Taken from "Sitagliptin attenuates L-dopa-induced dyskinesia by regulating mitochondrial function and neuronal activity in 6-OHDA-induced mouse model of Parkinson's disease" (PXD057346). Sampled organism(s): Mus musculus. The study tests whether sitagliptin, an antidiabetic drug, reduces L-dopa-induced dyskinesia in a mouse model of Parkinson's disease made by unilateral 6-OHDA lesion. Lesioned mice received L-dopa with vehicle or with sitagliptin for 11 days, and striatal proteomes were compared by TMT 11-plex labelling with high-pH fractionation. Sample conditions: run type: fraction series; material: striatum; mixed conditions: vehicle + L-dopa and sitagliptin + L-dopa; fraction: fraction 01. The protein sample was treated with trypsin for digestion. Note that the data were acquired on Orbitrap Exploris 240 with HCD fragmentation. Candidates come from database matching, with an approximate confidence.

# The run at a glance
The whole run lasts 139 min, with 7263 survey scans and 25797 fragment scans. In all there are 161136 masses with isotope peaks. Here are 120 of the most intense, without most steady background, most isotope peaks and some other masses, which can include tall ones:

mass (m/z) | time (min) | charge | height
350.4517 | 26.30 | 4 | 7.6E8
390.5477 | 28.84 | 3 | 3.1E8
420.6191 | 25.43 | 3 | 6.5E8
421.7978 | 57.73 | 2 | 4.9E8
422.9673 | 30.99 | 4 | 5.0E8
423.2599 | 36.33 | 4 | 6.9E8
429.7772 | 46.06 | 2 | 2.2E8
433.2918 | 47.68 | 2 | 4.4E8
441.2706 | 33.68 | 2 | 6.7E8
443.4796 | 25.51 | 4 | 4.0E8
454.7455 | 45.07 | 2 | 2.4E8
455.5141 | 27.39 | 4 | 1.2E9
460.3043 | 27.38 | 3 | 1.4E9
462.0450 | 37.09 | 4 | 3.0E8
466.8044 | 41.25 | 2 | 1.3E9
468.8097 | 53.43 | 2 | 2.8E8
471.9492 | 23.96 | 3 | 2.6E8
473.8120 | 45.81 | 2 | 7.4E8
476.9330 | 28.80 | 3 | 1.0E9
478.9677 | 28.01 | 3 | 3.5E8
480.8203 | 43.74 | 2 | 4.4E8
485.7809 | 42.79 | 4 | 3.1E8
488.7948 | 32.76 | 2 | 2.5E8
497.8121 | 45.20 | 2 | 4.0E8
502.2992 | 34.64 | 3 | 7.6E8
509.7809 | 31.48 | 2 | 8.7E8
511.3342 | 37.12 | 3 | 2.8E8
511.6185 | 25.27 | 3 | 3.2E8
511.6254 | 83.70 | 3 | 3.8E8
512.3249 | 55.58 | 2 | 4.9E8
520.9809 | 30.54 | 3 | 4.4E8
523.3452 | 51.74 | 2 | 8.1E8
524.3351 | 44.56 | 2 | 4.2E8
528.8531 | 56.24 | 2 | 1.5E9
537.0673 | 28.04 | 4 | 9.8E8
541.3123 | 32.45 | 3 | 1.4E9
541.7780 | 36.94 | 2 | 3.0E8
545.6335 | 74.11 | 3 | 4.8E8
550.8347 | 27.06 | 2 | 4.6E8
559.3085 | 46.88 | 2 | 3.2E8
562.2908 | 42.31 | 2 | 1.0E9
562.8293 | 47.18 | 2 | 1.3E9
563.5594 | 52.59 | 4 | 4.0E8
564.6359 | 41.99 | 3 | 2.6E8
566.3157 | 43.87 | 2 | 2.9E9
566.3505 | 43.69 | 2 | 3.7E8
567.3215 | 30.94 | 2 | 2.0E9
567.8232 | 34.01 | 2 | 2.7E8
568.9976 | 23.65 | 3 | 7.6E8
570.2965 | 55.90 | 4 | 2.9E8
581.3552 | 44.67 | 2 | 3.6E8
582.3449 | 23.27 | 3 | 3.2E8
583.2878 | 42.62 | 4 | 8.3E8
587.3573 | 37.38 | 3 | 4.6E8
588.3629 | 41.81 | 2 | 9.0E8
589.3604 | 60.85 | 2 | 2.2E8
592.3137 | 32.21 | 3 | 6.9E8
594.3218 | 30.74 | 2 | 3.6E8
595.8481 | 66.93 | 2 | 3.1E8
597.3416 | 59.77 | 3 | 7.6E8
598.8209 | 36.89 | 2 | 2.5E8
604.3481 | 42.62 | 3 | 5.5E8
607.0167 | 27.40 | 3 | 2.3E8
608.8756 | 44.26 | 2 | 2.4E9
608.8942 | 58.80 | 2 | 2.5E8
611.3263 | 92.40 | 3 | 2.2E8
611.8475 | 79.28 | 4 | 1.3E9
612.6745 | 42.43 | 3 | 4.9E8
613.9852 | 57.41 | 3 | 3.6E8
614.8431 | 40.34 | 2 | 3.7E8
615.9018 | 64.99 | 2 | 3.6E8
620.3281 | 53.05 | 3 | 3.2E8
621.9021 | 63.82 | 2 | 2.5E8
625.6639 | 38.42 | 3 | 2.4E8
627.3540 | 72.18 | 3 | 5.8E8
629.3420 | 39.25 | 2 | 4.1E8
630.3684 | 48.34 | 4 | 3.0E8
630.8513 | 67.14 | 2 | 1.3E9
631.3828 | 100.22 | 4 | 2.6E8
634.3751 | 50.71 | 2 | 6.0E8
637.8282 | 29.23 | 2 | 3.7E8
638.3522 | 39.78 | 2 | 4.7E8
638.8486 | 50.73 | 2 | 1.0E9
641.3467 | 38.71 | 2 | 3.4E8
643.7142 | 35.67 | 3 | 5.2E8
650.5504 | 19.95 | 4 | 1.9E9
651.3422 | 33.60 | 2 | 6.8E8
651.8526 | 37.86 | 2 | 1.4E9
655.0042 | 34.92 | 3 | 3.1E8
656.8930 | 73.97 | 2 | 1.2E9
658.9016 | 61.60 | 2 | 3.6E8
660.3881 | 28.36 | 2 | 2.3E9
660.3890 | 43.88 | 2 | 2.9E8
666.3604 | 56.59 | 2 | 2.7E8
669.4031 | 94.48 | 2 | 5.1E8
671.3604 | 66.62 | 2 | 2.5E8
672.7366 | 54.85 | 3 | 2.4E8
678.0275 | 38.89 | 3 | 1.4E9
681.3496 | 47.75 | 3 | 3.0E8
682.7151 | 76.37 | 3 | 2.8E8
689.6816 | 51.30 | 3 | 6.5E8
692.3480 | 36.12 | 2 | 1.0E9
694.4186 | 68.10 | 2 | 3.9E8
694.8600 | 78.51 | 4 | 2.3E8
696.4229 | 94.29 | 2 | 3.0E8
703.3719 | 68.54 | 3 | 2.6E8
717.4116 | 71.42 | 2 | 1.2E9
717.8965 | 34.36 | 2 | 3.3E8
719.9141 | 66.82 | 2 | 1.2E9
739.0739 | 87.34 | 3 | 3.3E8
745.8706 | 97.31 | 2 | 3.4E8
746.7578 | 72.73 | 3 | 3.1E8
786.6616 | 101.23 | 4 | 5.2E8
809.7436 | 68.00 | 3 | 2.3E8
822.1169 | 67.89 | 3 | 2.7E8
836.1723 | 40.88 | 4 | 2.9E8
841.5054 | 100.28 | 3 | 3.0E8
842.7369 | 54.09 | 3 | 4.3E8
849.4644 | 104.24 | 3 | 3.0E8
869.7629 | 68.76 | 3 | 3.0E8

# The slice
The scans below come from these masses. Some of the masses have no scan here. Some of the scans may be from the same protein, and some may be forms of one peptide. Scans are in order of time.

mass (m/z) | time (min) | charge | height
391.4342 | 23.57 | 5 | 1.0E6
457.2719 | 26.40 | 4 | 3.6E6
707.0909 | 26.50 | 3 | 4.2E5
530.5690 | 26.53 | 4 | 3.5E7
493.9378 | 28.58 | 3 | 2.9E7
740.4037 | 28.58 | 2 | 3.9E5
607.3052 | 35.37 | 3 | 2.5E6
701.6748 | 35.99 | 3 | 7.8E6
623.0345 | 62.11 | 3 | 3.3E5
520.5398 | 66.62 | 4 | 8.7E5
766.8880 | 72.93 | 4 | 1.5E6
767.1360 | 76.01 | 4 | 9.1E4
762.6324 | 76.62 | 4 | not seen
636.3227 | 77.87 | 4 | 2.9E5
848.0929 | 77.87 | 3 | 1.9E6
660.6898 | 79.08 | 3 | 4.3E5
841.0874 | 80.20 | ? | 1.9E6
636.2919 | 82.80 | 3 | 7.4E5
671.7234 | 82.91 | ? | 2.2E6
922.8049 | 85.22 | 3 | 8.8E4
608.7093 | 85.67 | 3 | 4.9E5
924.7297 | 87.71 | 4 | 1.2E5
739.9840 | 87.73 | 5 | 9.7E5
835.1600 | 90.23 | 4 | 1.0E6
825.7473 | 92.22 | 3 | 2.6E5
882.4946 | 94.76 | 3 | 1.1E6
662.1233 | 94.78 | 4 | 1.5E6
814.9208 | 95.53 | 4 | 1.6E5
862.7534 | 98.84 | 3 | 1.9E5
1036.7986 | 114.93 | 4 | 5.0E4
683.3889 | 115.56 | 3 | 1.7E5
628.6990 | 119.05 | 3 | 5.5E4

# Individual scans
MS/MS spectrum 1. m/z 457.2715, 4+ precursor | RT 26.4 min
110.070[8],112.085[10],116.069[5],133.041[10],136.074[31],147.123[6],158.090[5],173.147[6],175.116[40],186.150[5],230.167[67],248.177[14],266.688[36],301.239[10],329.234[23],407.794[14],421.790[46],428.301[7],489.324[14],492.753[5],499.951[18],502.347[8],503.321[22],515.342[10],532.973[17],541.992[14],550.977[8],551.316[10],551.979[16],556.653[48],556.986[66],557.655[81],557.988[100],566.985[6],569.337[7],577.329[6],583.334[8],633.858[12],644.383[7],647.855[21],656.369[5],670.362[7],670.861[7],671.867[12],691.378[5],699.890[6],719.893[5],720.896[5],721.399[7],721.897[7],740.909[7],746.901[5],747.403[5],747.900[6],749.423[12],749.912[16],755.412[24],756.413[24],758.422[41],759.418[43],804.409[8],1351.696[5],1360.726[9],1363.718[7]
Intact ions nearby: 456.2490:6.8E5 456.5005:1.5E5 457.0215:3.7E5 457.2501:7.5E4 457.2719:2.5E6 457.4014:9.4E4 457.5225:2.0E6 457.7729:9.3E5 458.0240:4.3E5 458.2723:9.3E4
Suggested sequence: [+229.1629]-VVGK[+229.1629]YC[+57.0215]EK[+229.1629]R (confidence 0.99)
Source protein: Clathrin heavy chain 1 (Cltc, Q68FD5)
Marked peaks: intact tag 230.17, b4^2 421.79, y1 175.12, y2^2 266.69, immonium Y 136.07, b1 329.23, b5^2 503.32, b7^2 647.86, y8^3 499.95, y8^2 749.42, a1 301.24, immonium R-NH3 112.09, y2-NH3 515.34, immonium C(cam) 133.04, y4-NH3 804.41, b6^2 583.33, b2 428.30, y3-NH3 644.38, y8-NH3^2 740.91, y7^2 699.89, y1-NH3 158.09, y7-NH3^2 691.38, y5^2 492.75

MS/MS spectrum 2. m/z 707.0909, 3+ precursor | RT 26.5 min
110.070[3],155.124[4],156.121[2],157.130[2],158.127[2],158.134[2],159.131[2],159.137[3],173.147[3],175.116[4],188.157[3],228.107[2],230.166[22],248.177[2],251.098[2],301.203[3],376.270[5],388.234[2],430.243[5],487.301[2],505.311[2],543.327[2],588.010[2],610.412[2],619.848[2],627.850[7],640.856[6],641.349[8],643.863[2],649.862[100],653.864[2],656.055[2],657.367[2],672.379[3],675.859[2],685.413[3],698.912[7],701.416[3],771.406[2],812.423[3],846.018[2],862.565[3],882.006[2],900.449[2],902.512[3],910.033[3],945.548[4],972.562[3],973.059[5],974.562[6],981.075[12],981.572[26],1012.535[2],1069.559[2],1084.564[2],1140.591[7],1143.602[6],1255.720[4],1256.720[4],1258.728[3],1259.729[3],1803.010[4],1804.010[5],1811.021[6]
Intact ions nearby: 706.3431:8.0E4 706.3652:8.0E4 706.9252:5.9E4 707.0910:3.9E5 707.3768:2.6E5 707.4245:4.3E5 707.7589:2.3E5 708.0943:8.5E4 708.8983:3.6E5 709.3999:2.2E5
Suggested sequence: [+229.1629]-AELNNEK[+229.1629]K[+229.1629]EK[+229.1629] (confidence 0.90)
Source protein: AP-2 complex subunit beta (Ap2b1, Q9DBG3)
Marked peaks: intact tag 230.17, y1 376.27, b2 430.24, y9^2 910.03, parent-NH3^3 701.42, b1 301.20, y3 862.57, b3 543.33, y2 505.31, y4^2 610.41, b5 771.41, b6 900.45, b4 657.37, y2-H2O 487.30

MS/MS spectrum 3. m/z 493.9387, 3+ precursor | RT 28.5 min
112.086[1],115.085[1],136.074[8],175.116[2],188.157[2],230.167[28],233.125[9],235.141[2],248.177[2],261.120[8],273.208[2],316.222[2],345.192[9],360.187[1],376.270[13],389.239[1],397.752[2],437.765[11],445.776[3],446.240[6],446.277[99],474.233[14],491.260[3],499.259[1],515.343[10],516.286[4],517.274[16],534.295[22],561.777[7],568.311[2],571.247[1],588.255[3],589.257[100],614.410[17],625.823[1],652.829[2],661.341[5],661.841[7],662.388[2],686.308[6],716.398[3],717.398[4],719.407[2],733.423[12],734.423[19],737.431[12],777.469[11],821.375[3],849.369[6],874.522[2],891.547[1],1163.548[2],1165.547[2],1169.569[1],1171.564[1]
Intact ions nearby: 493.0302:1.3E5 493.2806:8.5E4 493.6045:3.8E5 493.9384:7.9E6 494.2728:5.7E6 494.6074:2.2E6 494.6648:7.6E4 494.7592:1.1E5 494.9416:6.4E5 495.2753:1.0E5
Suggested sequence: [+229.1629]-DEDPYVRK[+229.1629] (confidence 0.99)
Source protein: AP-2 complex subunit beta (Ap2b1, Q9DBG3) (or a close relative)
Marked peaks: b3 589.26, y5^2 446.28, intact tag 230.17, y3-NH3 614.41, b2 474.23, y1 376.27, y4-NH3 777.47, y5-NH3^2 437.77, y2-NH3 515.34, int(PY-CO) 233.13, b1 345.19, immonium Y 136.07, int(PY) 261.12, a2 446.24, b4 686.31, b5 849.37, int(PYVR) 516.29, a5 821.38, y7^2 568.31, y5-NH3 874.52, y3^2 316.22, y4^2 397.75, b3-H2O 571.25, int(PYV) 360.19, y4-NH3^2 389.24, immonium R-NH3 112.09, y5 891.55

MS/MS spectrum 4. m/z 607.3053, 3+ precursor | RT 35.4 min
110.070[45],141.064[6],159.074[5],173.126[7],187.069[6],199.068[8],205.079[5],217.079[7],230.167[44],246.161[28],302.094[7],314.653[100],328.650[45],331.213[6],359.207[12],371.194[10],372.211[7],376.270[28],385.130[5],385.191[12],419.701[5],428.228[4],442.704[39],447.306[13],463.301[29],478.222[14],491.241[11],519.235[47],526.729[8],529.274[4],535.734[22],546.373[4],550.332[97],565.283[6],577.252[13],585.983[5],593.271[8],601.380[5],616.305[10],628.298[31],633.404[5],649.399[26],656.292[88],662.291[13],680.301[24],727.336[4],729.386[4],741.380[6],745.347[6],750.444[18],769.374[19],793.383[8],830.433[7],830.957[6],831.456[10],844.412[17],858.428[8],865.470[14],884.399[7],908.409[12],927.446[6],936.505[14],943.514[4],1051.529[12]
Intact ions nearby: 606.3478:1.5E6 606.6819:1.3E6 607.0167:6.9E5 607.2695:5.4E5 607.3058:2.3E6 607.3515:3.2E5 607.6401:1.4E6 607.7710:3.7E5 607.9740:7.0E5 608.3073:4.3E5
Suggested sequence: [+229.1629]-EC[+57.0215]HLN[+0.9840]ADTVSSK[+229.1629] (confidence 0.99)
Source protein: AP-2 complex subunit beta (Ap2b1, Q9DBG3)
Marked peaks: y3 550.33, b3 656.29, b2 519.24, b3^2 328.65, immonium H 110.07, intact tag 230.17, b5^2 442.70, a3 628.30, y2 463.30, y1 376.27, y4 649.40, b7^2 535.73, b4 769.37, y5 750.44, y6 865.47, y7 936.51, b6^2 478.22, b8-H2O^2 577.25, b1 359.21, y8 1051.53, b4^2 385.19, a2 491.24, int(DT-H2O) 199.07, b7-H2O^2 526.73, b5 884.40, int(N[+0.9840]AD) 302.09, int(DT) 217.08, a4 741.38, int(N[+0.9840]A) 187.07, a1 331.21, int(N[+0.9840]A-CO) 159.07

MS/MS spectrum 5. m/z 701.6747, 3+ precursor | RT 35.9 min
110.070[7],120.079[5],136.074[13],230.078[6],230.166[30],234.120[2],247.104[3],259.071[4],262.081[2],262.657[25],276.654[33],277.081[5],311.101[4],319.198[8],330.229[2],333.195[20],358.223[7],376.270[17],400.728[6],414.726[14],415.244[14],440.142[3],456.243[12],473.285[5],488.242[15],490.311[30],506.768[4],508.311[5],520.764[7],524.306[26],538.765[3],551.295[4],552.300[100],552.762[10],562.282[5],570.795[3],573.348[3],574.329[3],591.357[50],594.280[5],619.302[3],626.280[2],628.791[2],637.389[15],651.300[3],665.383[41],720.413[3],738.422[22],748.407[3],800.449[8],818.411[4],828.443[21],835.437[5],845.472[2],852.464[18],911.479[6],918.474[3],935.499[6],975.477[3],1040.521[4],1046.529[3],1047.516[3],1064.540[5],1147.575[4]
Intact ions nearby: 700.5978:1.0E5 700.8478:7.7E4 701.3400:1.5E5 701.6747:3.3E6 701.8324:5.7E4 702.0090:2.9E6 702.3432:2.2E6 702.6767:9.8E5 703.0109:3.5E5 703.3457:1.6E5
Suggested sequence: [+229.1629]-QGHIYM[+15.9949]EM[+15.9949]NFTNK[+229.1629] (confidence 0.99)
Source protein: AP-2 complex subunit beta (Ap2b1, Q9DBG3)
Marked peaks: b3 552.30, y3 591.36, b4 665.38, b3^2 276.65, y2 490.31, intact tag 230.17, a3 524.31, y4 738.42, b5 828.44, b4^2 333.20, y5 852.46, y1 376.27, a4 637.39, b6^2 488.24, b5^2 414.73, b2 415.24, immonium Y 136.07, b7^2 552.76, a5 800.45, b1 358.22, immonium H 110.07, y6-CH4SO 935.50, b6-CH4SO 911.48, y5-NH3 835.44, immonium F 120.08, y7-CH4SO 1064.54, int(M[+15.9949]E) 277.08, y2-NH3 473.29, int(M[+15.9949]E-H2O) 259.07, int(YM[+15.9949]) 311.10, b7-CH4SO 1040.52, y3-H2O 573.35, y3-NH3 574.33, int(YM[+15.9949]E) 440.14, b6 975.48, y4-H2O 720.41, int(M[+15.9949]N) 262.08, a1 330.23, b8^2 626.28

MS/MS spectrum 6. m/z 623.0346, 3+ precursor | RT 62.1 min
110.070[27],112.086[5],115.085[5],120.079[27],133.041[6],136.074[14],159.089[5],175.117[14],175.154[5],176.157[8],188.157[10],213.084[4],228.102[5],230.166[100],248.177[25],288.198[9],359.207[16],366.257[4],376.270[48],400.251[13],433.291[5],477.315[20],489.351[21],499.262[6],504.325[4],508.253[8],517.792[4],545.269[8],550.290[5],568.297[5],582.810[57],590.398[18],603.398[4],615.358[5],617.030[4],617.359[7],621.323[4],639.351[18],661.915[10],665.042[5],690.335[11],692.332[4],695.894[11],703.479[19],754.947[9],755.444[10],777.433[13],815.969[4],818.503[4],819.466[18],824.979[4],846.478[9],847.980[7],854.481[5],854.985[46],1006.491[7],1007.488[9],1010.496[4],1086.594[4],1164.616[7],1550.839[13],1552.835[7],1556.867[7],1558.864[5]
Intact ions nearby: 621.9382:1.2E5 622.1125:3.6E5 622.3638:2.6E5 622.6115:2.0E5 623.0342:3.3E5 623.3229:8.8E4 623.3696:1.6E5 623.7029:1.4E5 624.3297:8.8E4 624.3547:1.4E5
Suggested sequence: [+229.1629]-EGQ[+0.9840]FK[+229.1629]DIITK[+229.1629] (confidence 0.98)
Source protein: Clathrin heavy chain 1 (Cltc, Q68FD5)
Marked peaks: intact tag 230.17, b6^2 582.81, y1 376.27, immonium F 120.08, y2 477.32, y4 703.48, b7^2 639.35, y3 590.40, b1 359.21, b8^2 695.89, y7^2 661.92, y9^2+i 755.44, y9^2 754.95, b3 545.27, parent-NH3^3 617.36, b6 1164.62, y5 818.50, b4 692.33, parent-H2O^3 617.03

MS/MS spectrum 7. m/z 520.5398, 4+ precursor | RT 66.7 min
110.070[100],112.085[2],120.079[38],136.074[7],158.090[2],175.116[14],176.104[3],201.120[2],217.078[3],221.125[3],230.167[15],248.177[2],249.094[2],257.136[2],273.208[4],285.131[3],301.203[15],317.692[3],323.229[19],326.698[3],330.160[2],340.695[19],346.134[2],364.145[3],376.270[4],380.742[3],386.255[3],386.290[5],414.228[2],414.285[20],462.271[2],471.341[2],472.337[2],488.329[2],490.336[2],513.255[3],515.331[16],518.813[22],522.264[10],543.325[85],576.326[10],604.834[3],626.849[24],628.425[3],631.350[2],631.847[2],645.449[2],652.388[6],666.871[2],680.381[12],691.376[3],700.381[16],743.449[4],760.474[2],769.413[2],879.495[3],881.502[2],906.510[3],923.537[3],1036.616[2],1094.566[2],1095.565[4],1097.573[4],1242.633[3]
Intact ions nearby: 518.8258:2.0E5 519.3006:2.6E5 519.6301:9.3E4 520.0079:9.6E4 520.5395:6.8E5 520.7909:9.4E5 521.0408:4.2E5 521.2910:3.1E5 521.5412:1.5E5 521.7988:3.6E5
Suggested sequence: [+229.1629]-ALEHFTDLYDIK[+229.1629]R (confidence 0.99)
Source protein: Clathrin heavy chain 1 (Cltc, Q68FD5)
Marked peaks: immonium H 110.07, b3 543.33, immonium F 120.08, y8^2 626.85, y6^2 518.81, b2 414.29, b4^2 340.70, y3^2 323.23, y9^2 700.38, a3 515.33, intact tag 230.17, b1 301.20, y1 175.12, b4 680.38, y7^2 576.33, b7^2 522.26, immonium Y 136.07, a4 652.39, a2 386.29, y4-NH3 743.45, a1 273.21, y5-NH3 906.51, int(HF) 285.13, y3-NH3 628.43, int(TD) 217.08, y9-H2O^2 691.38, int(FTD) 364.15, y5 923.54, y4^2 380.74, b7-H2O^2 513.26, int(HF-CO) 257.14, y3 645.45, y4 760.47, y5^2 462.27, immonium R-NH3 112.09, int(FTD-H2O) 346.13, int(IK[+229.1629]) 471.34, y1-NH3 158.09, int(TDL) 330.16, y6 1036.62, b5^2 414.23

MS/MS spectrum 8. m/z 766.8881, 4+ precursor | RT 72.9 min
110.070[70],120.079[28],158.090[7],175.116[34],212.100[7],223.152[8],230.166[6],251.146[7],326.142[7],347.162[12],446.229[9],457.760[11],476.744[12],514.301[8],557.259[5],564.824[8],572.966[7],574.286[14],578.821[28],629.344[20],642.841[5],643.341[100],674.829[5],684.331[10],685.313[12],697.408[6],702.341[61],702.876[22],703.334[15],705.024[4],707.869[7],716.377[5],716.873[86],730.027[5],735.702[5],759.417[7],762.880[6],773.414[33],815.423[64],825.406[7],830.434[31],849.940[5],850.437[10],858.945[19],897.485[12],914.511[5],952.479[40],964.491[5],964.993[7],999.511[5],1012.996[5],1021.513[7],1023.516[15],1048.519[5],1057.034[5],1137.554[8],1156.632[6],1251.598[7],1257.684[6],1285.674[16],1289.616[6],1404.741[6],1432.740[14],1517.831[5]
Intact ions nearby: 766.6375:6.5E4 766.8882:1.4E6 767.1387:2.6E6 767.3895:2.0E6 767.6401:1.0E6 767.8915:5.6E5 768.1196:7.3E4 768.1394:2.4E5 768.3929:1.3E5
Suggested sequence: [+229.1629]-TNRLAELEEFINGPNNAHIQQVGDR (confidence 0.99)
Source protein: Clathrin heavy chain 1 (Cltc, Q68FD5)
Marked peaks: b9^2 643.34, b10^2 716.87, immonium H 110.07, y7 815.42, y6 702.34, y8 952.48, y1 175.12, b11^2 773.41, b12^2 830.43, immonium F 120.08, b8^2 578.82, b13^2 858.95, b9 1285.67, y13^2 703.33, y9 1023.52, y5 574.29, b10 1432.74, y8^2 476.74, b6-NH3 897.49, y6-NH3 685.31, y3 347.16, b6^2 457.76, b13-NH3^2 850.44, y6-H2O 684.33, y4 446.23, int(HI-CO) 223.15, y10 1137.55, b7^2 514.30, b16^2 1021.51, y1-NH3 158.09, b10-H2O^2 707.87, b15^2+i 964.99, y11 1251.60, int(PNN) 326.14, int(HI) 251.15, int(PN) 212.10, a10 1404.74, b8 1156.63, a9 1257.68, intact tag 230.17, b4-NH3 697.41, b13-H2O^2 849.94, b17^2 1057.03, b6 914.51, b16-NH3^2 1013.00, b15^2 964.49, y12^2 674.83, b17-NH3^2 1048.52, y5-NH3 557.26

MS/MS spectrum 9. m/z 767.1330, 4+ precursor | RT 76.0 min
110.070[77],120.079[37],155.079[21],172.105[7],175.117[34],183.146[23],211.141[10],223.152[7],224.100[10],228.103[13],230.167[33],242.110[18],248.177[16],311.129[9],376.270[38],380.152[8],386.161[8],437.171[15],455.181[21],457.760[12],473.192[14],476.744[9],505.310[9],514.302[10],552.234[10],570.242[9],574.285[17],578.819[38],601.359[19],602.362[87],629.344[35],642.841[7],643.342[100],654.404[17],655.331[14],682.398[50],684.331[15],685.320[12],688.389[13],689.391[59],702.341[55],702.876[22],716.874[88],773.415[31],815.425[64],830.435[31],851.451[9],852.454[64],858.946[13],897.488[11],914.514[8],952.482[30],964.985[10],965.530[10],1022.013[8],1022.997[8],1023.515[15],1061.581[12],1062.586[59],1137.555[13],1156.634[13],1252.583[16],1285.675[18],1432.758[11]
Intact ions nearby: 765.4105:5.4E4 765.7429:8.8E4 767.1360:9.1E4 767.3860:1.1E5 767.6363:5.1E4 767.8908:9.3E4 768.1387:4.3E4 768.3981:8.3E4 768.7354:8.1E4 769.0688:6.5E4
Compared with scan 8, this peptide measures about 0.98 Da heavier. The peaks in common include scan 8's y1, y5, y6, y7, y8, y8^2, y9 and y10. Shifted by that mass, divided by the ion's charge: scan 8's b15^2 to 964.99, b16^2 to 1022.01, y11 to 1252.58.
Suggested sequence: [+229.1629]-TNRLAELEEFINGPN[+0.9840]NAHIQQVGDR (confidence 0.95)
Source protein: Clathrin heavy chain 1 (Cltc, Q68FD5)
Marked peaks: b9^2 643.34, b10^2 716.87, immonium H 110.07, y7 815.43, y6 702.34, b8^2 578.82, immonium F 120.08, y1 175.12, intact tag 230.17, b12^2 830.44, b11^2 773.42, y8 952.48, int(GP) 155.08, b3 601.36, b9 1285.68, y5 574.29, y11 1252.58, y9 1023.52, y6-H2O 684.33, y10 1137.56, b8 1156.63, b13^2 858.95, y6-NH3 685.32, b6^2 457.76, b6-NH3 897.49, b7^2 514.30, b15^2 964.99, y8^2 476.74, b16^2 1022.01, b6 914.51

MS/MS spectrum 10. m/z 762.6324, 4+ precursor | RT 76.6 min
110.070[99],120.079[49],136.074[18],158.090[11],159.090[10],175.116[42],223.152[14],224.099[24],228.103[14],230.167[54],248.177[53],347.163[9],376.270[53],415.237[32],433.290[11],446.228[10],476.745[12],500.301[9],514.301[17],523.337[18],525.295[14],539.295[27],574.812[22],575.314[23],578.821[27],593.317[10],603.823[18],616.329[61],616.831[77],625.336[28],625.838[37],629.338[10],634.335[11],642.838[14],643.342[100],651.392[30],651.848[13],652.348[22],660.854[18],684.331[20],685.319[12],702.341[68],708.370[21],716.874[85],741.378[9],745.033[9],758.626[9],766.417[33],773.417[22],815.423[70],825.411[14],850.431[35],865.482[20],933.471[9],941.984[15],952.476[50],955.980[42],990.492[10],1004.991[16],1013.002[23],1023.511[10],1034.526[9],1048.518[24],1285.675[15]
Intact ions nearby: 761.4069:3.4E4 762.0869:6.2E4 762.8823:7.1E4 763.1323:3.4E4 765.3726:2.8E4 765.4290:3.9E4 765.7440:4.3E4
Relative to scan 8, the neutral mass is about 17.02 Da lighter. The peaks in common include scan 8's y1, y3, y4, y6, y7, y8, y8^2 and y9. Moved by the same mass, divided by the ion's charge: scan 8's b13^2 to 850.43, b15^2 to 955.98, b16^2 to 1013.00, b17^2 to 1048.52.
Suggested sequence: [+229.1629]-TNRLAELEEFIN[-17.0265]GPNNAHIQQVGDR (confidence 0.65); alternatively [+229.1629]-TNRLAELEEFINGPN[-17.0265]NAHIQQVGDR (confidence 0.05)
Source protein: Clathrin heavy chain 1 (Cltc, Q68FD5), if the peptide is right
Marked peaks under the best match: b9^2 643.34, immonium H 110.07, b10^2 716.87, y7 815.42, y6 702.34, intact tag 230.17, y8 952.48, immonium F 120.08, y1 175.12, b15^2 955.98, b13^2 850.43, b8^2 578.82, b17^2 1048.52, b16^2 1013.00, b11^2 773.42, y6-H2O 684.33, b7^2 514.30, b9 1285.68, b20^3 825.41, y8^2 476.75, y6-NH3 685.32, b9-H2O^2 634.34, y1-NH3 158.09, y4 446.23, y9 1023.51, b18^3 745.03, y3 347.16

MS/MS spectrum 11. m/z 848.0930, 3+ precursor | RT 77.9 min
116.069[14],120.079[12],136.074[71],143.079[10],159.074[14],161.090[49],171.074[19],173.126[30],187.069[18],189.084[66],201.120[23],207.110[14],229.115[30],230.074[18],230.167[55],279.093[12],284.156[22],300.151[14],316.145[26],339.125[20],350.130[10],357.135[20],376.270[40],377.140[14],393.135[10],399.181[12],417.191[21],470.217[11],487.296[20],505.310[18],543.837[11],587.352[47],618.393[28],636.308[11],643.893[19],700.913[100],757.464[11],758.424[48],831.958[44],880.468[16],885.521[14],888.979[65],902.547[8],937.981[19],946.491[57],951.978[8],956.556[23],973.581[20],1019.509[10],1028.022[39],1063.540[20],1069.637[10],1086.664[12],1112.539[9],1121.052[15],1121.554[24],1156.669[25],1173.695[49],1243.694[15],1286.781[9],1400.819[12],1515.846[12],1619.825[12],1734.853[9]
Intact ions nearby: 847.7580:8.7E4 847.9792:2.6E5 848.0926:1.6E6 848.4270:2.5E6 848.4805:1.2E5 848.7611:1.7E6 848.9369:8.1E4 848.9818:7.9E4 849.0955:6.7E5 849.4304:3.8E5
Suggested sequence: TSIDAYDNFDNISLAQRLEK[+229.1629] (confidence 0.99)
Source protein: Clathrin heavy chain 1 (Cltc, Q68FD5)
Marked peaks: y10^2 700.91, immonium Y 136.07, b2 189.08, y13^2 888.98, y14^2 946.49, intact tag 230.17, y8 1173.70, a2 161.09, y11^2 758.42, y8^2 587.35, y12^2 831.96, y1 376.27, y15^2 1028.02, int(ID) 229.12, int(SI-CO) 173.13, y3 618.39, int(SID) 316.15, y8-NH3 1156.67, y17^2+i 1121.55, int(SI) 201.12, y6-NH3 956.56, b3-H2O 284.16, b4 417.19, y6 973.58, y6^2 487.30, y16^2 1063.54, b2-H2O 171.07, y9^2 643.89, y14-NH3^2 937.98, int(DA) 187.07, y2 505.31, int(DN) 230.07, y13-NH3^2 880.47, y17^2 1121.05, y5-NH3 885.52, int(DA-CO) 159.07, int(DNF) 377.14, int(IDA) 300.15, int(YD) 279.09, b4-H2O 399.18, y7 1086.66, immonium F 120.08, y10 1400.82, y11 1515.85, y7^2 543.84, b5-H2O 470.22, y4-NH3 757.46, y15-NH3^2 1019.51, int(YDN) 393.14, int(DAY) 350.13, y7-NH3 1069.64, y9 1286.78, y17-NH3^2 1112.54, y5 902.55

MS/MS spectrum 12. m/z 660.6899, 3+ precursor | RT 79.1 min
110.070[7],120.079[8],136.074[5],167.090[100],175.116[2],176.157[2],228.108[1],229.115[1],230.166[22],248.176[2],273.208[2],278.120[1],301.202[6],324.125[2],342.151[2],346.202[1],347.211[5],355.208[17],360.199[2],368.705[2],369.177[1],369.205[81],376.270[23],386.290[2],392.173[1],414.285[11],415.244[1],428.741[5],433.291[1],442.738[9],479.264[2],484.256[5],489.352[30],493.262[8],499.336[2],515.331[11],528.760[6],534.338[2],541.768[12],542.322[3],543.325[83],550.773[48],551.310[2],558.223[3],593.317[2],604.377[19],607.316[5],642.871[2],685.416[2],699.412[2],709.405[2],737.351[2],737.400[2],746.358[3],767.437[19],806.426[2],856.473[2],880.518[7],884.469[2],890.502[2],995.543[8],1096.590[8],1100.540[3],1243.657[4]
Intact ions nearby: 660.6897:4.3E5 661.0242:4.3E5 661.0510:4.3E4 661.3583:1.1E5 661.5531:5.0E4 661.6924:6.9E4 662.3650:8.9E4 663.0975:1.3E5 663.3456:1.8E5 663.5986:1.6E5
Relative to scan 7, this peptide measures about 99.08 Da lighter. The peaks in common include scan 7's b1, b2 and b3.
Suggested sequence: [+229.1629]-ALEH[+57.0215]FTDLYDIK[+229.1629] (confidence 0.90)
Source protein: Clathrin heavy chain 1 (Cltc, Q68FD5)
Marked peaks: b3 543.33, b4^2 369.21, b7^2 550.77, y2 489.35, y1 376.27, intact tag 230.17, y4 767.44, y3 604.38, b7-H2O^2 541.77, a3 515.33, b2 414.29, b5^2 442.74, y7 1096.59, b6^2 493.26, y6 995.54, immonium F 120.08, y5 880.52, immonium H 110.07, b1 301.20, b8^2 607.32, b6-H2O^2 484.26, immonium Y 136.07, y8 1243.66, b7 1100.54, b10^2 746.36, int(H[+57.0215]FTD) 558.22, int(EH[+57.0215]) 324.13, a2 386.29, a1 273.21, b4-H2O^2 360.20, a4 709.41, b4 737.40, b10-H2O^2 737.35, int(H[+57.0215]F) 342.15, a5 856.47, b5 884.47, int(DL) 229.12, int(DLY) 392.17

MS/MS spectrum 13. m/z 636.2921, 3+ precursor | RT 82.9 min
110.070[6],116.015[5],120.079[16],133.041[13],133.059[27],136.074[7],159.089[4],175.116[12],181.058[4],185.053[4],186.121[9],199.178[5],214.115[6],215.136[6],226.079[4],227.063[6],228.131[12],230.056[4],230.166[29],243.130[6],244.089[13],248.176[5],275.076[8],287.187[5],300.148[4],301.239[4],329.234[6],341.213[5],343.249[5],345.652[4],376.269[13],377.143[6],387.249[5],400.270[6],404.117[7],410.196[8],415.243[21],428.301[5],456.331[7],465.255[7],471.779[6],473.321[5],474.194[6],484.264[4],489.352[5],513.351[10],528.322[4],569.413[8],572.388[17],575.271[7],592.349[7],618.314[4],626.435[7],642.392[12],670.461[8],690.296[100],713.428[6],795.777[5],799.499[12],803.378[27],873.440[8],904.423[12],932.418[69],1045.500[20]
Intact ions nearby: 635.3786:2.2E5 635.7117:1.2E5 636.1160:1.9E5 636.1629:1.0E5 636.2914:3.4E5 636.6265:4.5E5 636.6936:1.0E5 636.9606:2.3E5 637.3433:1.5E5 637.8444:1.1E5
Suggested sequence: [+229.1629]-GQC[+57.0215]DLELINVC[+57.0215]NEN (confidence 0.99)
Source protein: Clathrin heavy chain 1 (Cltc, Q68FD5)
Marked peaks: b4 690.30, b6 932.42, intact tag 230.17, y1 133.06, b5 803.38, b2 415.24, b7 1045.50, y2-H2O 244.09, immonium C(cam) 133.04, int(IN) 228.13, a6 904.42, int(NV-CO) 186.12, int(C[+57.0215]N) 275.08, b3 575.27, int(QC[+57.0215]D) 404.12, int(NV) 214.12, int(LE) 243.13, int(LE-CO) 215.14, b1 287.19, int(LIN) 341.21, a2 387.25

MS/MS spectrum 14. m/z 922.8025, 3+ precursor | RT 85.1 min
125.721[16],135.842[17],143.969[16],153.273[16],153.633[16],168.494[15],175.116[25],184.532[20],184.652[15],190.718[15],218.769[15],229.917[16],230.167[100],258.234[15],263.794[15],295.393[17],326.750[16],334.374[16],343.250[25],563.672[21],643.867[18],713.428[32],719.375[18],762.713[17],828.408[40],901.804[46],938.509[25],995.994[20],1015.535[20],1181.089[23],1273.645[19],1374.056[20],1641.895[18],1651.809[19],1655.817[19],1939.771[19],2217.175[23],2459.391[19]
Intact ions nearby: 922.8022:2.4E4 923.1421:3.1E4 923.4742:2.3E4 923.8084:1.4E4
Suggested sequence: unidentified

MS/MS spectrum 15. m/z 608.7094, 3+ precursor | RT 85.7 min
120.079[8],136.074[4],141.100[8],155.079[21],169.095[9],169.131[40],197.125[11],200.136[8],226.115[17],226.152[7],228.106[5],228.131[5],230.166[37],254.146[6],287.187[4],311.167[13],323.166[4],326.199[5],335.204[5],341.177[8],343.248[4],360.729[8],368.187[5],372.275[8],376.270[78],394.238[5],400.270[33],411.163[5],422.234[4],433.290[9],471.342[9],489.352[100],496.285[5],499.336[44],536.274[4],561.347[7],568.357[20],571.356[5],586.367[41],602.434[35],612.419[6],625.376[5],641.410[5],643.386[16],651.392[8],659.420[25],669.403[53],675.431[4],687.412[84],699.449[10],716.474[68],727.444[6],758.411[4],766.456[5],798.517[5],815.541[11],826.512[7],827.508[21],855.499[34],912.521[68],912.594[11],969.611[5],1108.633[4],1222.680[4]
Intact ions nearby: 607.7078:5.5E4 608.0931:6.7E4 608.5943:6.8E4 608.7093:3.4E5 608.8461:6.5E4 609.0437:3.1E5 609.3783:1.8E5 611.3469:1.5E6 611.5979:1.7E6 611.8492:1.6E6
Suggested sequence: [+229.1629]-GLVSTPAGPVNLLK[+229.1629] (confidence 0.99)
Source protein: Msx2-interacting protein (Spen, Q62504)
Marked peaks: y2 489.35, b5 687.41, y1 376.27, b8 912.52, y4 716.47, b5-H2O 669.40, b3 499.34, b4 586.37, int(PV-CO) 169.13, intact tag 230.17, y3 602.43, b7 855.50, b2 400.27, a5 659.42, int(GP) 155.08, a7 827.51, b4-H2O 568.36, int(PAG) 226.12, int(PVN) 311.17, y5 815.54, int(PV) 197.13, y6 912.59, y4-NH3 699.45, a3 471.34, int(PA) 169.10, a2 372.28, int(PA-CO) 141.10, int(NL-CO) 200.14, int(GPV) 254.15, y7 969.61, b6-H2O 766.46, int(GPVN) 368.19, int(NL) 228.13, y5-NH3 798.52, int(PAGPV) 422.23, int(PAGPVN) 536.27, b11 1222.68, int(PAGP) 323.17, b1 287.19, b10 1108.63

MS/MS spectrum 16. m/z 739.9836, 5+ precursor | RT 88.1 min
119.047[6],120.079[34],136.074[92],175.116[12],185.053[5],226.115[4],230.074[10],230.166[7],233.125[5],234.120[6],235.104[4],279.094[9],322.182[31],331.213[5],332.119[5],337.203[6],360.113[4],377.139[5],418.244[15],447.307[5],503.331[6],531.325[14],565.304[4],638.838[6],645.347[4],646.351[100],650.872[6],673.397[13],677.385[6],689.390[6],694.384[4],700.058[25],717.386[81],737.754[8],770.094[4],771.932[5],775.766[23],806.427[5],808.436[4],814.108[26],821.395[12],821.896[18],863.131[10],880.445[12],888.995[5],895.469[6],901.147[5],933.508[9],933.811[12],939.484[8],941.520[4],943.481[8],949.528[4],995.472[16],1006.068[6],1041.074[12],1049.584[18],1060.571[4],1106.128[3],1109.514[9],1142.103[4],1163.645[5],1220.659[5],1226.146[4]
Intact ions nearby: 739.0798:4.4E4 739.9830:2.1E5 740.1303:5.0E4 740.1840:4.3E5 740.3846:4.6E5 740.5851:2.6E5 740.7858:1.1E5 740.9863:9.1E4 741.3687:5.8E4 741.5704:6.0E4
Suggested sequence: [+229.1629]-TSIDAYDNFDNISLAQRLEK[+229.1629]HELIEFR (confidence 0.99)
Source protein: Clathrin heavy chain 1 (Cltc, Q68FD5)
Marked peaks: b4 646.35, immonium Y 136.07, b5 717.39, immonium F 120.08, y2 322.18, y18^3 814.11, y15^3 700.06, y17^3 775.77, y15^2 1049.58, b7 995.47, b2 418.24, b3 531.33, y15-NH3^2 1041.07, b6 880.45, y1 175.12, int(DN) 230.07, y19^3 863.13, b8 1109.51, int(YD) 279.09, y7 943.48, y16^3 737.75, y21^3 939.48, intact tag 230.17, a3 503.33, y5 677.39, y8^2 650.87, a5 689.39, y14^2 1006.07, y20^3 901.15, y18^2 1220.66, y10^2 771.93, b1 331.21, y6 806.43, int(DNF) 377.14, int(AY) 235.10, y13^2 949.53, y3^2 226.12, y16^2 1106.13

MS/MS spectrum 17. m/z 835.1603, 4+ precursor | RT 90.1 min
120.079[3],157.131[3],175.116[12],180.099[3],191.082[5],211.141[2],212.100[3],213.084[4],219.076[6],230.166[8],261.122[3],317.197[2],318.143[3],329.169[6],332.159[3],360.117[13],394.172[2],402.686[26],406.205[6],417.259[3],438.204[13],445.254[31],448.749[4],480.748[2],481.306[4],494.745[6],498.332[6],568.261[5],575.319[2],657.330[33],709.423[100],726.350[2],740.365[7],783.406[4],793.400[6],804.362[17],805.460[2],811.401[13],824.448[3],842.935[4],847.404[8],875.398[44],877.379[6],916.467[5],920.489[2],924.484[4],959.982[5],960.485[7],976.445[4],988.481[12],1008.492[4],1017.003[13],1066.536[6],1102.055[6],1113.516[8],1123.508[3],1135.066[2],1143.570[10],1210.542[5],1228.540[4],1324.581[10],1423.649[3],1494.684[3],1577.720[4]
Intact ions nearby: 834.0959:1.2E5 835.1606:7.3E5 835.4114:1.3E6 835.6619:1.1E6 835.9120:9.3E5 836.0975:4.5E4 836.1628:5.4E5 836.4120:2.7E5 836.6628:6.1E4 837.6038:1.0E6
Suggested sequence: [+229.1629]-SQPDM[+15.9949]AIM[+15.9949]AVNSFVK[+229.1629]DC[+57.0215]EDPNPLIR (confidence 0.99)
Source protein: AP-2 complex subunit beta (Ap2b1, Q9DBG3)
Marked peaks: y6 709.42, b6 875.40, b4 657.33, b2 445.25, b5 804.36, y15^2 1017.00, int(PDM[+15.9949]) 360.12, b6-CH4SO 811.40, y1 175.12, b7 988.48, y9 1113.52, intact tag 230.17, a6 847.40, a7 960.49, b5-CH4SO 740.37, y11^2 793.40, y17^2 1102.06, y4 498.33, int(M[+15.9949]A) 219.08, y16^2 1066.54, y14^2 959.98, y13^2 916.47, y10-H2O 1210.54, int(M[+15.9949]A-CO) 191.08, int(PD) 213.08, y12^2 842.94, y4-NH3 481.31, y10 1228.54, b7-CH4SO 924.48, y15-NH3^2 1008.49, int(M[+15.9949]AI) 332.16, y7 824.45, int(IM[+15.9949]) 261.12, int(PN) 212.10, immonium F 120.08, a2 417.26, int(M[+15.9949]AV) 318.14, b1 317.20, int(PL) 211.14

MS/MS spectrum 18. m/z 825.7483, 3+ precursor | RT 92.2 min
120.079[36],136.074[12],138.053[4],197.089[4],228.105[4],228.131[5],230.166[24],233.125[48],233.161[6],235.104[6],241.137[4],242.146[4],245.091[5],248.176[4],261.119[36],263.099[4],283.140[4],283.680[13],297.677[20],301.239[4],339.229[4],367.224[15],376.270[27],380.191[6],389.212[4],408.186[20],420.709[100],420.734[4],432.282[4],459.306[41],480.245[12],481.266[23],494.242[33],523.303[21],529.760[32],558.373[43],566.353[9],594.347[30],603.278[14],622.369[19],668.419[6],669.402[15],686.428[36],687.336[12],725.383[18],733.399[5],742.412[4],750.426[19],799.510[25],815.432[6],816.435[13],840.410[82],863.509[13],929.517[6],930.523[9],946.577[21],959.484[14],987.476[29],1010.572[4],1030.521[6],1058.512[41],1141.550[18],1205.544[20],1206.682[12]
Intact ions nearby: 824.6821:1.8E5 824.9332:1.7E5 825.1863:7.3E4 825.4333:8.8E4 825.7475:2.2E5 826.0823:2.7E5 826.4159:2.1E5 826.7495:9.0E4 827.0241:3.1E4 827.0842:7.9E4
Suggested sequence: [+229.1629]-HNIMDFAM[+15.9949]PYFIQVM[+15.9949]K[+229.1629] (confidence 0.99)
Source protein: Clathrin heavy chain 1 (Cltc, Q68FD5)
Marked peaks: b5^2 420.71, b5 840.41, int(PY-CO) 233.13, y3-CH4SO 558.37, y2-CH4SO 459.31, b7 1058.51, y4-CH4SO 686.43, int(PY) 261.12, immonium F 120.08, b6^2 494.24, b7^2 529.76, b3 594.35, b6 987.48, y1 376.27, y5-CH4SO 799.51, intact tag 230.17, b2 481.27, y2 523.30, y6-CH4SO 946.58, b3^2 297.68, b8 1205.54, int(PYF) 408.19, y3 622.37, y4 750.43, b8-CH4SO 1141.55, b4 725.38, b1 367.22, a6 959.48, b8^2 603.28, y5 863.51, y8-CH4SO 1206.68, immonium Y 136.07, a3 566.35, a7 1030.52, int(DF-CO) 235.10, y4-NH3 733.40, int(M[+15.9949]P) 245.09, int(NI) 228.13, b2^2 241.14, int(IQ) 242.15, y6 1010.57, a1 339.23, int(FIQ) 389.21, int(DF) 263.10

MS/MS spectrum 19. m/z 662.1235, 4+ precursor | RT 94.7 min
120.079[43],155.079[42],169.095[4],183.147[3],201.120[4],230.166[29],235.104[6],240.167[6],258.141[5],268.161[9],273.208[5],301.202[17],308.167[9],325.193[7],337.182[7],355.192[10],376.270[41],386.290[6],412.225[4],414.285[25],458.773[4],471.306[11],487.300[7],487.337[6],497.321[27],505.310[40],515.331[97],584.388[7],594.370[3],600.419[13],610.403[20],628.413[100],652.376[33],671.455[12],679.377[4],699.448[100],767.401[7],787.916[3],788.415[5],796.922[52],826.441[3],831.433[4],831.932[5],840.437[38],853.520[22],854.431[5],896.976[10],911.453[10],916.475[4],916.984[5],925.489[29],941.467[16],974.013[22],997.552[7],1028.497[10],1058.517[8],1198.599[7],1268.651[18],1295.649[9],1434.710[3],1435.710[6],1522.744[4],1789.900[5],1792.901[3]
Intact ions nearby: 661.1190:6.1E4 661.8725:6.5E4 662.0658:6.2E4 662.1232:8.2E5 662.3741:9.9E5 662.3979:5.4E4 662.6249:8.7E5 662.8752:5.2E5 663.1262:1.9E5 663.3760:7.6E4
Suggested sequence: [+229.1629]-ALTLAPGLSPARPLFGSDFEK[+229.1629] (confidence 0.99)
Source protein: Interferon regulatory factor 2-binding protein 1 (Irf2bp1, Q8R3Y8)
Marked peaks: b4 628.41, b5 699.45, b3 515.33, y12^2 796.92, immonium F 120.08, int(PG) 155.08, y1 376.27, y2 505.31, y13^2 840.44, y3 652.38, y15^2 925.49, intact tag 230.17, b3-H2O 497.32, b2 414.29, b7 853.52, y16^2 974.01, b4-H2O 610.40, y9 1268.65, b1 301.20, a4 600.42, a5 671.46, y14^2 896.98, y6 911.45, int(PGLS) 355.19, int(PGL) 268.16, y7 1058.52, int(PAR) 325.19, b18^2 997.55, y4 767.40, y2-H2O 487.30, a3 487.34, a2 386.29, y15-H2O^2+i 916.98, y5 854.43, a1 273.21, y12-NH3^2 788.42, y13-NH3^2 831.93, int(GLS) 258.14, y13-H2O^2 831.43, int(SPAR) 412.23, int(LS) 201.12, int(AP) 169.10, y15-H2O^2 916.48, y12-H2O^2 787.92

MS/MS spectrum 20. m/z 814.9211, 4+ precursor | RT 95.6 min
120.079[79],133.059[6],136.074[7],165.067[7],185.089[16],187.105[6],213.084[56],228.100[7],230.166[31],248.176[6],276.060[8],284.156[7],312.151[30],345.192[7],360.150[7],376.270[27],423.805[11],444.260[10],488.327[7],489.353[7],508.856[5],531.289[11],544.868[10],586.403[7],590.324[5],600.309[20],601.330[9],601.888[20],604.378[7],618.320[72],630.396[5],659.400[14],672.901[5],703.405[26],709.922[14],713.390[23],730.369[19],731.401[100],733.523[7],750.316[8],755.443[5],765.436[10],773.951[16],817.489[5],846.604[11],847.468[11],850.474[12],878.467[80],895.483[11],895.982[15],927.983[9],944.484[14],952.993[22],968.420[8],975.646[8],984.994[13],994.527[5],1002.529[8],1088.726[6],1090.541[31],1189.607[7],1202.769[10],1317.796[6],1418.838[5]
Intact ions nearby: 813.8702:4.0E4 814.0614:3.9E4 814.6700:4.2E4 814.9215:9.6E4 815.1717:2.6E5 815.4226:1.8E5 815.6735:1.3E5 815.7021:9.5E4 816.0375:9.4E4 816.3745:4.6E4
Suggested sequence: [+229.1629]-DVSSLFPDVVN[+0.9840]C[+57.0215]M[+15.9949]QTDNLELK[+229.1629]K[+229.1629] (confidence 0.90)
Source protein: AP-2 complex subunit beta (Ap2b1, Q9DBG3)
Marked peaks: b5 731.40, b6 878.47, immonium F 120.08, b4 618.32, int(PD) 213.08, intact tag 230.17, b8 1090.54, int(PDV) 312.15, y1 376.27, a5 703.41, b5-H2O 713.39, y12-CH4SO^2 952.99, b4-H2O 600.31, y6^2 601.89, y9^2 773.95, int(PD-CO) 185.09, y8^2 709.92, y7^2 659.40, y12^2 984.99, a6 850.47, y3 846.60, y10^2 847.47, y3^2 423.81, b3 531.29, y5^2 544.87, y9-NH3^2 765.44, b2 444.26, y6 1202.77, y4 975.65, int(N[+0.9840]C[+57.0215]) 276.06, y2 733.52, b1 345.19, y4^2 488.33, int(FPD) 360.15, b9 1189.61, y5 1088.73, y7 1317.80, int(VS) 187.11, y8 1418.84, a4 590.32

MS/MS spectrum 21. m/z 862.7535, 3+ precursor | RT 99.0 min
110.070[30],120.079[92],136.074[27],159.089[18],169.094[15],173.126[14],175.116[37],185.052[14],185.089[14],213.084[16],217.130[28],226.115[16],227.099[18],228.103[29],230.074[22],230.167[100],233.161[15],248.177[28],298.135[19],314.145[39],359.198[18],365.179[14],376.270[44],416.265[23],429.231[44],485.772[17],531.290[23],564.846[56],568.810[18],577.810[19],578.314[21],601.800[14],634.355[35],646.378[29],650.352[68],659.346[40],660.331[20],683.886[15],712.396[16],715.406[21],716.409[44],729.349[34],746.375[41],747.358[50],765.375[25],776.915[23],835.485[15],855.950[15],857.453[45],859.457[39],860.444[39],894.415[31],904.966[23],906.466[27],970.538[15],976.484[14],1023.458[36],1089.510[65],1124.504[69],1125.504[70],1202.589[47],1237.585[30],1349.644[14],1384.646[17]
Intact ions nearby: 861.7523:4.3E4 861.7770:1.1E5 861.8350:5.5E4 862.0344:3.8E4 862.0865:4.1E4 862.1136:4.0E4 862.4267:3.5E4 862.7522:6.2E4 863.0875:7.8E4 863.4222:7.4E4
Suggested sequence: [+229.1629]-SVN[+0.9840]ESLNN[+0.9840]LFITEEDYQALR (confidence 0.70); alternatively [+229.1629]-SVN[+0.9840]ESLN[+0.9840]NLFITEEDYQALR (confidence 0.30)
Source protein: Clathrin heavy chain 1 (Cltc, Q68FD5)
Marked peaks under the best match: intact tag 230.17, immonium F 120.08, y9+i 1125.50, y9 1124.50, y5 650.35, b8 1089.51, b5 747.36, b9 1202.59, b6 860.44, y1 175.12, y8 1023.46, b5-H2O 729.35, y7 894.42, y10 1237.59, immonium Y 136.07, y6 765.38, b2 416.27, b3 531.29, b4 660.33, y11 1384.65

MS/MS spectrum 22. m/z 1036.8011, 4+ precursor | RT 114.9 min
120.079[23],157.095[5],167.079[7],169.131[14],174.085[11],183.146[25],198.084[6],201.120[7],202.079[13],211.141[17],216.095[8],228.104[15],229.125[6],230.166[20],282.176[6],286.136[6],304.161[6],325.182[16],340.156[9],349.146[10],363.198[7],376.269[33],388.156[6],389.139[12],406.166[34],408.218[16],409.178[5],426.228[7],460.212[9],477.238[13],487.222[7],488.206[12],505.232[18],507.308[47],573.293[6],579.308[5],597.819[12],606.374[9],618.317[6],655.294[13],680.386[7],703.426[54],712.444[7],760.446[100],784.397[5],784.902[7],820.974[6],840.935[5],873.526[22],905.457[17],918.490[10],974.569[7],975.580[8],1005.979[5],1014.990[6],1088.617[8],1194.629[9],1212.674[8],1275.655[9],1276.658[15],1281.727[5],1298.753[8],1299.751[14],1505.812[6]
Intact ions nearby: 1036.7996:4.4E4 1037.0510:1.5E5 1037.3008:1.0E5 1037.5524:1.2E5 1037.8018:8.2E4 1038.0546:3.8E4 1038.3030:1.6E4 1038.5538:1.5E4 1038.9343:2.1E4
Suggested sequence: NSFGVIPSTPLAIHTPLM[+15.9949]PNQSIDVSLPLNTLGPVMK[+229.1629] (confidence 0.80)
Source protein: AP-2 complex subunit beta (Ap2b1, Q9DBG3), if the peptide is right
Marked peaks: y5 760.45, y4 703.43, y2 507.31, b4 406.17, y1 376.27, int(IP-CO) 183.15, immonium F 120.08, y6 873.53, intact tag 230.17, b5 505.23, int(IP) 211.14, int(PLN) 325.18, a5 477.24, int(PNQSID) 655.29, b2 202.08, b4-NH3 389.14, b5-NH3 488.21, a2 174.09, b3 349.15, int(PNQ) 340.16, y3 606.37, y10 1298.75, int(QS) 216.10, y8 1088.62, y7+i 975.58, y7 974.57, b5-H2O 487.22, int(SI) 201.12, int(PLNT) 426.23, b4-H2O 388.16, int(FGV) 304.16, int(PST) 286.14, int(QS-H2O) 198.08, int(PLA) 282.18, b6 618.32, y10-NH3 1281.73, int(GV) 157.10

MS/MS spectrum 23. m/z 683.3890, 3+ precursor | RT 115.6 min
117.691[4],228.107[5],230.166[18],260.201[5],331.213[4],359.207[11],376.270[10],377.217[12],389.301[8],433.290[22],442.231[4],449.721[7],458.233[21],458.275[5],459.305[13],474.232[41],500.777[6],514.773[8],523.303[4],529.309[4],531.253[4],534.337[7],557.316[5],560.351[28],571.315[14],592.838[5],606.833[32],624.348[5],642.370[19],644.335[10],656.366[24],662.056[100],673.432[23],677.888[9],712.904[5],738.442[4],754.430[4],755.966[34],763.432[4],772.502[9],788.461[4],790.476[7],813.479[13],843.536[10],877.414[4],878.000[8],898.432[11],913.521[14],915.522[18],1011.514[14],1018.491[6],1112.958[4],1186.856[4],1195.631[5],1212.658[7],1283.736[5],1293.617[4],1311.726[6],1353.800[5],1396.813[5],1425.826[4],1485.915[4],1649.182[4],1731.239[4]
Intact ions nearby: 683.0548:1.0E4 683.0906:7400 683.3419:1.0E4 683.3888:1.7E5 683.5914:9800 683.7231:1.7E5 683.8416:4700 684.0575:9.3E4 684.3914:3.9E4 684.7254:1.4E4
Suggested sequence: [+229.1629]-EN[+0.9840]GLRDILAVLTM[+15.9949]K[+229.1629] (confidence 0.99)
Source protein: Heat shock 70 kDa protein 14 (Hspa14, Q99M31)
Marked peaks: parent-CH4SO^3 662.06, b2 474.23, b9^2 606.83, y3-CH4SO 560.35, b10^2 656.37, y4-CH4SO 673.43, b6^2 458.23, intact tag 230.17, b8^2 571.32, b7-NH3 1011.51, y2-CH4SO 459.31, b6-NH3 898.43, b1 359.21, y6-CH4SO 843.54, y1 376.27, b4 644.34, y5-CH4SO 772.50, b7^2 514.77, b9 1212.66, b6-NH3^2 449.72, b10 1311.73, b11^2 712.90, b9-NH3 1195.63, y3 624.35, a10 1283.74, b12-H2O^2 754.43, y2 523.30, b12^2 763.43, int(N[+0.9840]GLR) 442.23, a1 331.21, b3 531.25

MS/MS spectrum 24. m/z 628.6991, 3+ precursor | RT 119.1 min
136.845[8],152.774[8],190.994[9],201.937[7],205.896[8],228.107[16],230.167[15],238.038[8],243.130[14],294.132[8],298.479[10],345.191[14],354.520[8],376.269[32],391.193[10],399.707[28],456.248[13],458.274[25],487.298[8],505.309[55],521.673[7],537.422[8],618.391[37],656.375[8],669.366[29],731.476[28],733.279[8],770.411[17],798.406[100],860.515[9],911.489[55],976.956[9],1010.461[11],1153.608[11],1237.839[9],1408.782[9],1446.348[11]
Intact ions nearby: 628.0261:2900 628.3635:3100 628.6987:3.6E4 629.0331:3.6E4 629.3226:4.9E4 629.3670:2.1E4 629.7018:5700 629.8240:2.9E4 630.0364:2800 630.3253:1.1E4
Suggested sequence: [+229.1629]-DLPNELIELLEK[+229.1629] (confidence 0.99)
Source protein: Clathrin heavy chain 1 (Cltc, Q68FD5)
Marked peaks: b5 798.41, y2 505.31, b6 911.49, y3 618.39, y1 376.27, b4 669.37, y4 731.48, b2 458.27, a5 770.41, intact tag 230.17, int(EL) 243.13, b1 345.19, b8 1153.61, y5 860.52, y2-H2O 487.30, y9-H2O^2 656.38

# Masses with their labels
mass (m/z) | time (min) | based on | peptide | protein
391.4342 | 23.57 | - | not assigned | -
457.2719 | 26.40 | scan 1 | [+229.1629]-VVGK[+229.1629]YC[+57.0215]EK[+229.1629]R | Cltc
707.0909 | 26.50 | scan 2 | [+229.1629]-AELNNEK[+229.1629]K[+229.1629]EK[+229.1629] | Ap2b1
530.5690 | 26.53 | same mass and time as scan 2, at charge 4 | [+229.1629]-AELNNEK[+229.1629]K[+229.1629]EK[+229.1629] | Ap2b1
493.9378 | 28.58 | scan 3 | [+229.1629]-DEDPYVRK[+229.1629] | Ap2b1 (or a close relative)
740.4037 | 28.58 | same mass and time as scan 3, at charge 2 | [+229.1629]-DEDPYVRK[+229.1629] | Ap2b1 (or a close relative)
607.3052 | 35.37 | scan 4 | [+229.1629]-EC[+57.0215]HLN[+0.9840]ADTVSSK[+229.1629] | Ap2b1
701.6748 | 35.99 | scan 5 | [+229.1629]-QGHIYM[+15.9949]EM[+15.9949]NFTNK[+229.1629] | Ap2b1
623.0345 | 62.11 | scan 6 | [+229.1629]-EGQ[+0.9840]FK[+229.1629]DIITK[+229.1629] | Cltc
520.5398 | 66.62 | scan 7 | [+229.1629]-ALEHFTDLYDIK[+229.1629]R | Cltc
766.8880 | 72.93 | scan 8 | [+229.1629]-TNRLAELEEFINGPNNAHIQQVGDR | Cltc
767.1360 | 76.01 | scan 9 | [+229.1629]-TNRLAELEEFINGPN[+0.9840]NAHIQQVGDR | Cltc
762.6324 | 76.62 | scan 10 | [+229.1629]-TNRLAELEEFIN[-17.0265]GPNNAHIQQVGDR (uncertain) | Cltc, if the peptide is right
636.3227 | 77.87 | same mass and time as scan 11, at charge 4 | TSIDAYDNFDNISLAQRLEK[+229.1629] | Cltc
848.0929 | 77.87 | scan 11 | TSIDAYDNFDNISLAQRLEK[+229.1629] | Cltc
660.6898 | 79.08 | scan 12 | [+229.1629]-ALEH[+57.0215]FTDLYDIK[+229.1629] | Cltc
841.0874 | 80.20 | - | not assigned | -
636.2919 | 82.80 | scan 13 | [+229.1629]-GQC[+57.0215]DLELINVC[+57.0215]NEN | Cltc
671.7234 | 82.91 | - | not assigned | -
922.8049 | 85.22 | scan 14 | not assigned | -
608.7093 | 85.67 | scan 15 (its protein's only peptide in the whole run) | [+229.1629]-GLVSTPAGPVNLLK[+229.1629] | Spen (rests on one peptide)
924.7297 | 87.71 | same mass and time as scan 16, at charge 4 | [+229.1629]-TSIDAYDNFDNISLAQRLEK[+229.1629]HELIEFR | Cltc
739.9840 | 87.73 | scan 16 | [+229.1629]-TSIDAYDNFDNISLAQRLEK[+229.1629]HELIEFR | Cltc
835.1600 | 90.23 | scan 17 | [+229.1629]-SQPDM[+15.9949]AIM[+15.9949]AVNSFVK[+229.1629]DC[+57.0215]EDPNPLIR | Ap2b1
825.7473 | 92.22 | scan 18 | [+229.1629]-HNIMDFAM[+15.9949]PYFIQVM[+15.9949]K[+229.1629] | Cltc
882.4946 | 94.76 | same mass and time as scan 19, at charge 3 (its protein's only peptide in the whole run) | [+229.1629]-ALTLAPGLSPARPLFGSDFEK[+229.1629] | Irf2bp1 (rests on one peptide)
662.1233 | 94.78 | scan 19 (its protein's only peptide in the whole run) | [+229.1629]-ALTLAPGLSPARPLFGSDFEK[+229.1629] | Irf2bp1 (rests on one peptide)
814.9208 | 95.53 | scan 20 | [+229.1629]-DVSSLFPDVVN[+0.9840]C[+57.0215]M[+15.9949]QTDNLELK[+229.1629]K[+229.1629] | Ap2b1
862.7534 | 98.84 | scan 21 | [+229.1629]-SVN[+0.9840]ESLNN[+0.9840]LFITEEDYQALR (site uncertain) | Cltc
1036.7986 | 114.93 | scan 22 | NSFGVIPSTPLAIHTPLM[+15.9949]PNQSIDVSLPLNTLGPVMK[+229.1629] (uncertain) | Ap2b1, if the peptide is right
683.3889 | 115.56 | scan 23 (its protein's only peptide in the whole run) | [+229.1629]-EN[+0.9840]GLRDILAVLTM[+15.9949]K[+229.1629] | Hspa14 (rests on one peptide)
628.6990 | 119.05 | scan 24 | [+229.1629]-DLPNELIELLEK[+229.1629] | Cltc

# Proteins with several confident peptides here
- Scans 1, 6, 7, 8, 9, 11, 12, 13, 16, 18, 21 and 24: 11 peptides of Clathrin heavy chain 1 (Cltc, Q68FD5). These scans cover residues 626-638, 904-912, 924-937, 999-1010, 1180-1204, 1388-1397, 1462-1508 and 1589-1604 of its 1675 residues. Scan 10 may belong here too.
- Scans 2, 3, 4, 5, 17 and 20: 6 peptides of AP-2 complex subunit beta (Ap2b1, Q9DBG3). These scans cover residues 20-29, 46-67, 79-103, 132-139, 733-745 and 856-867 of its 937 residues. 1 of the peptides could also come from a close relative. Scan 22 may belong here too.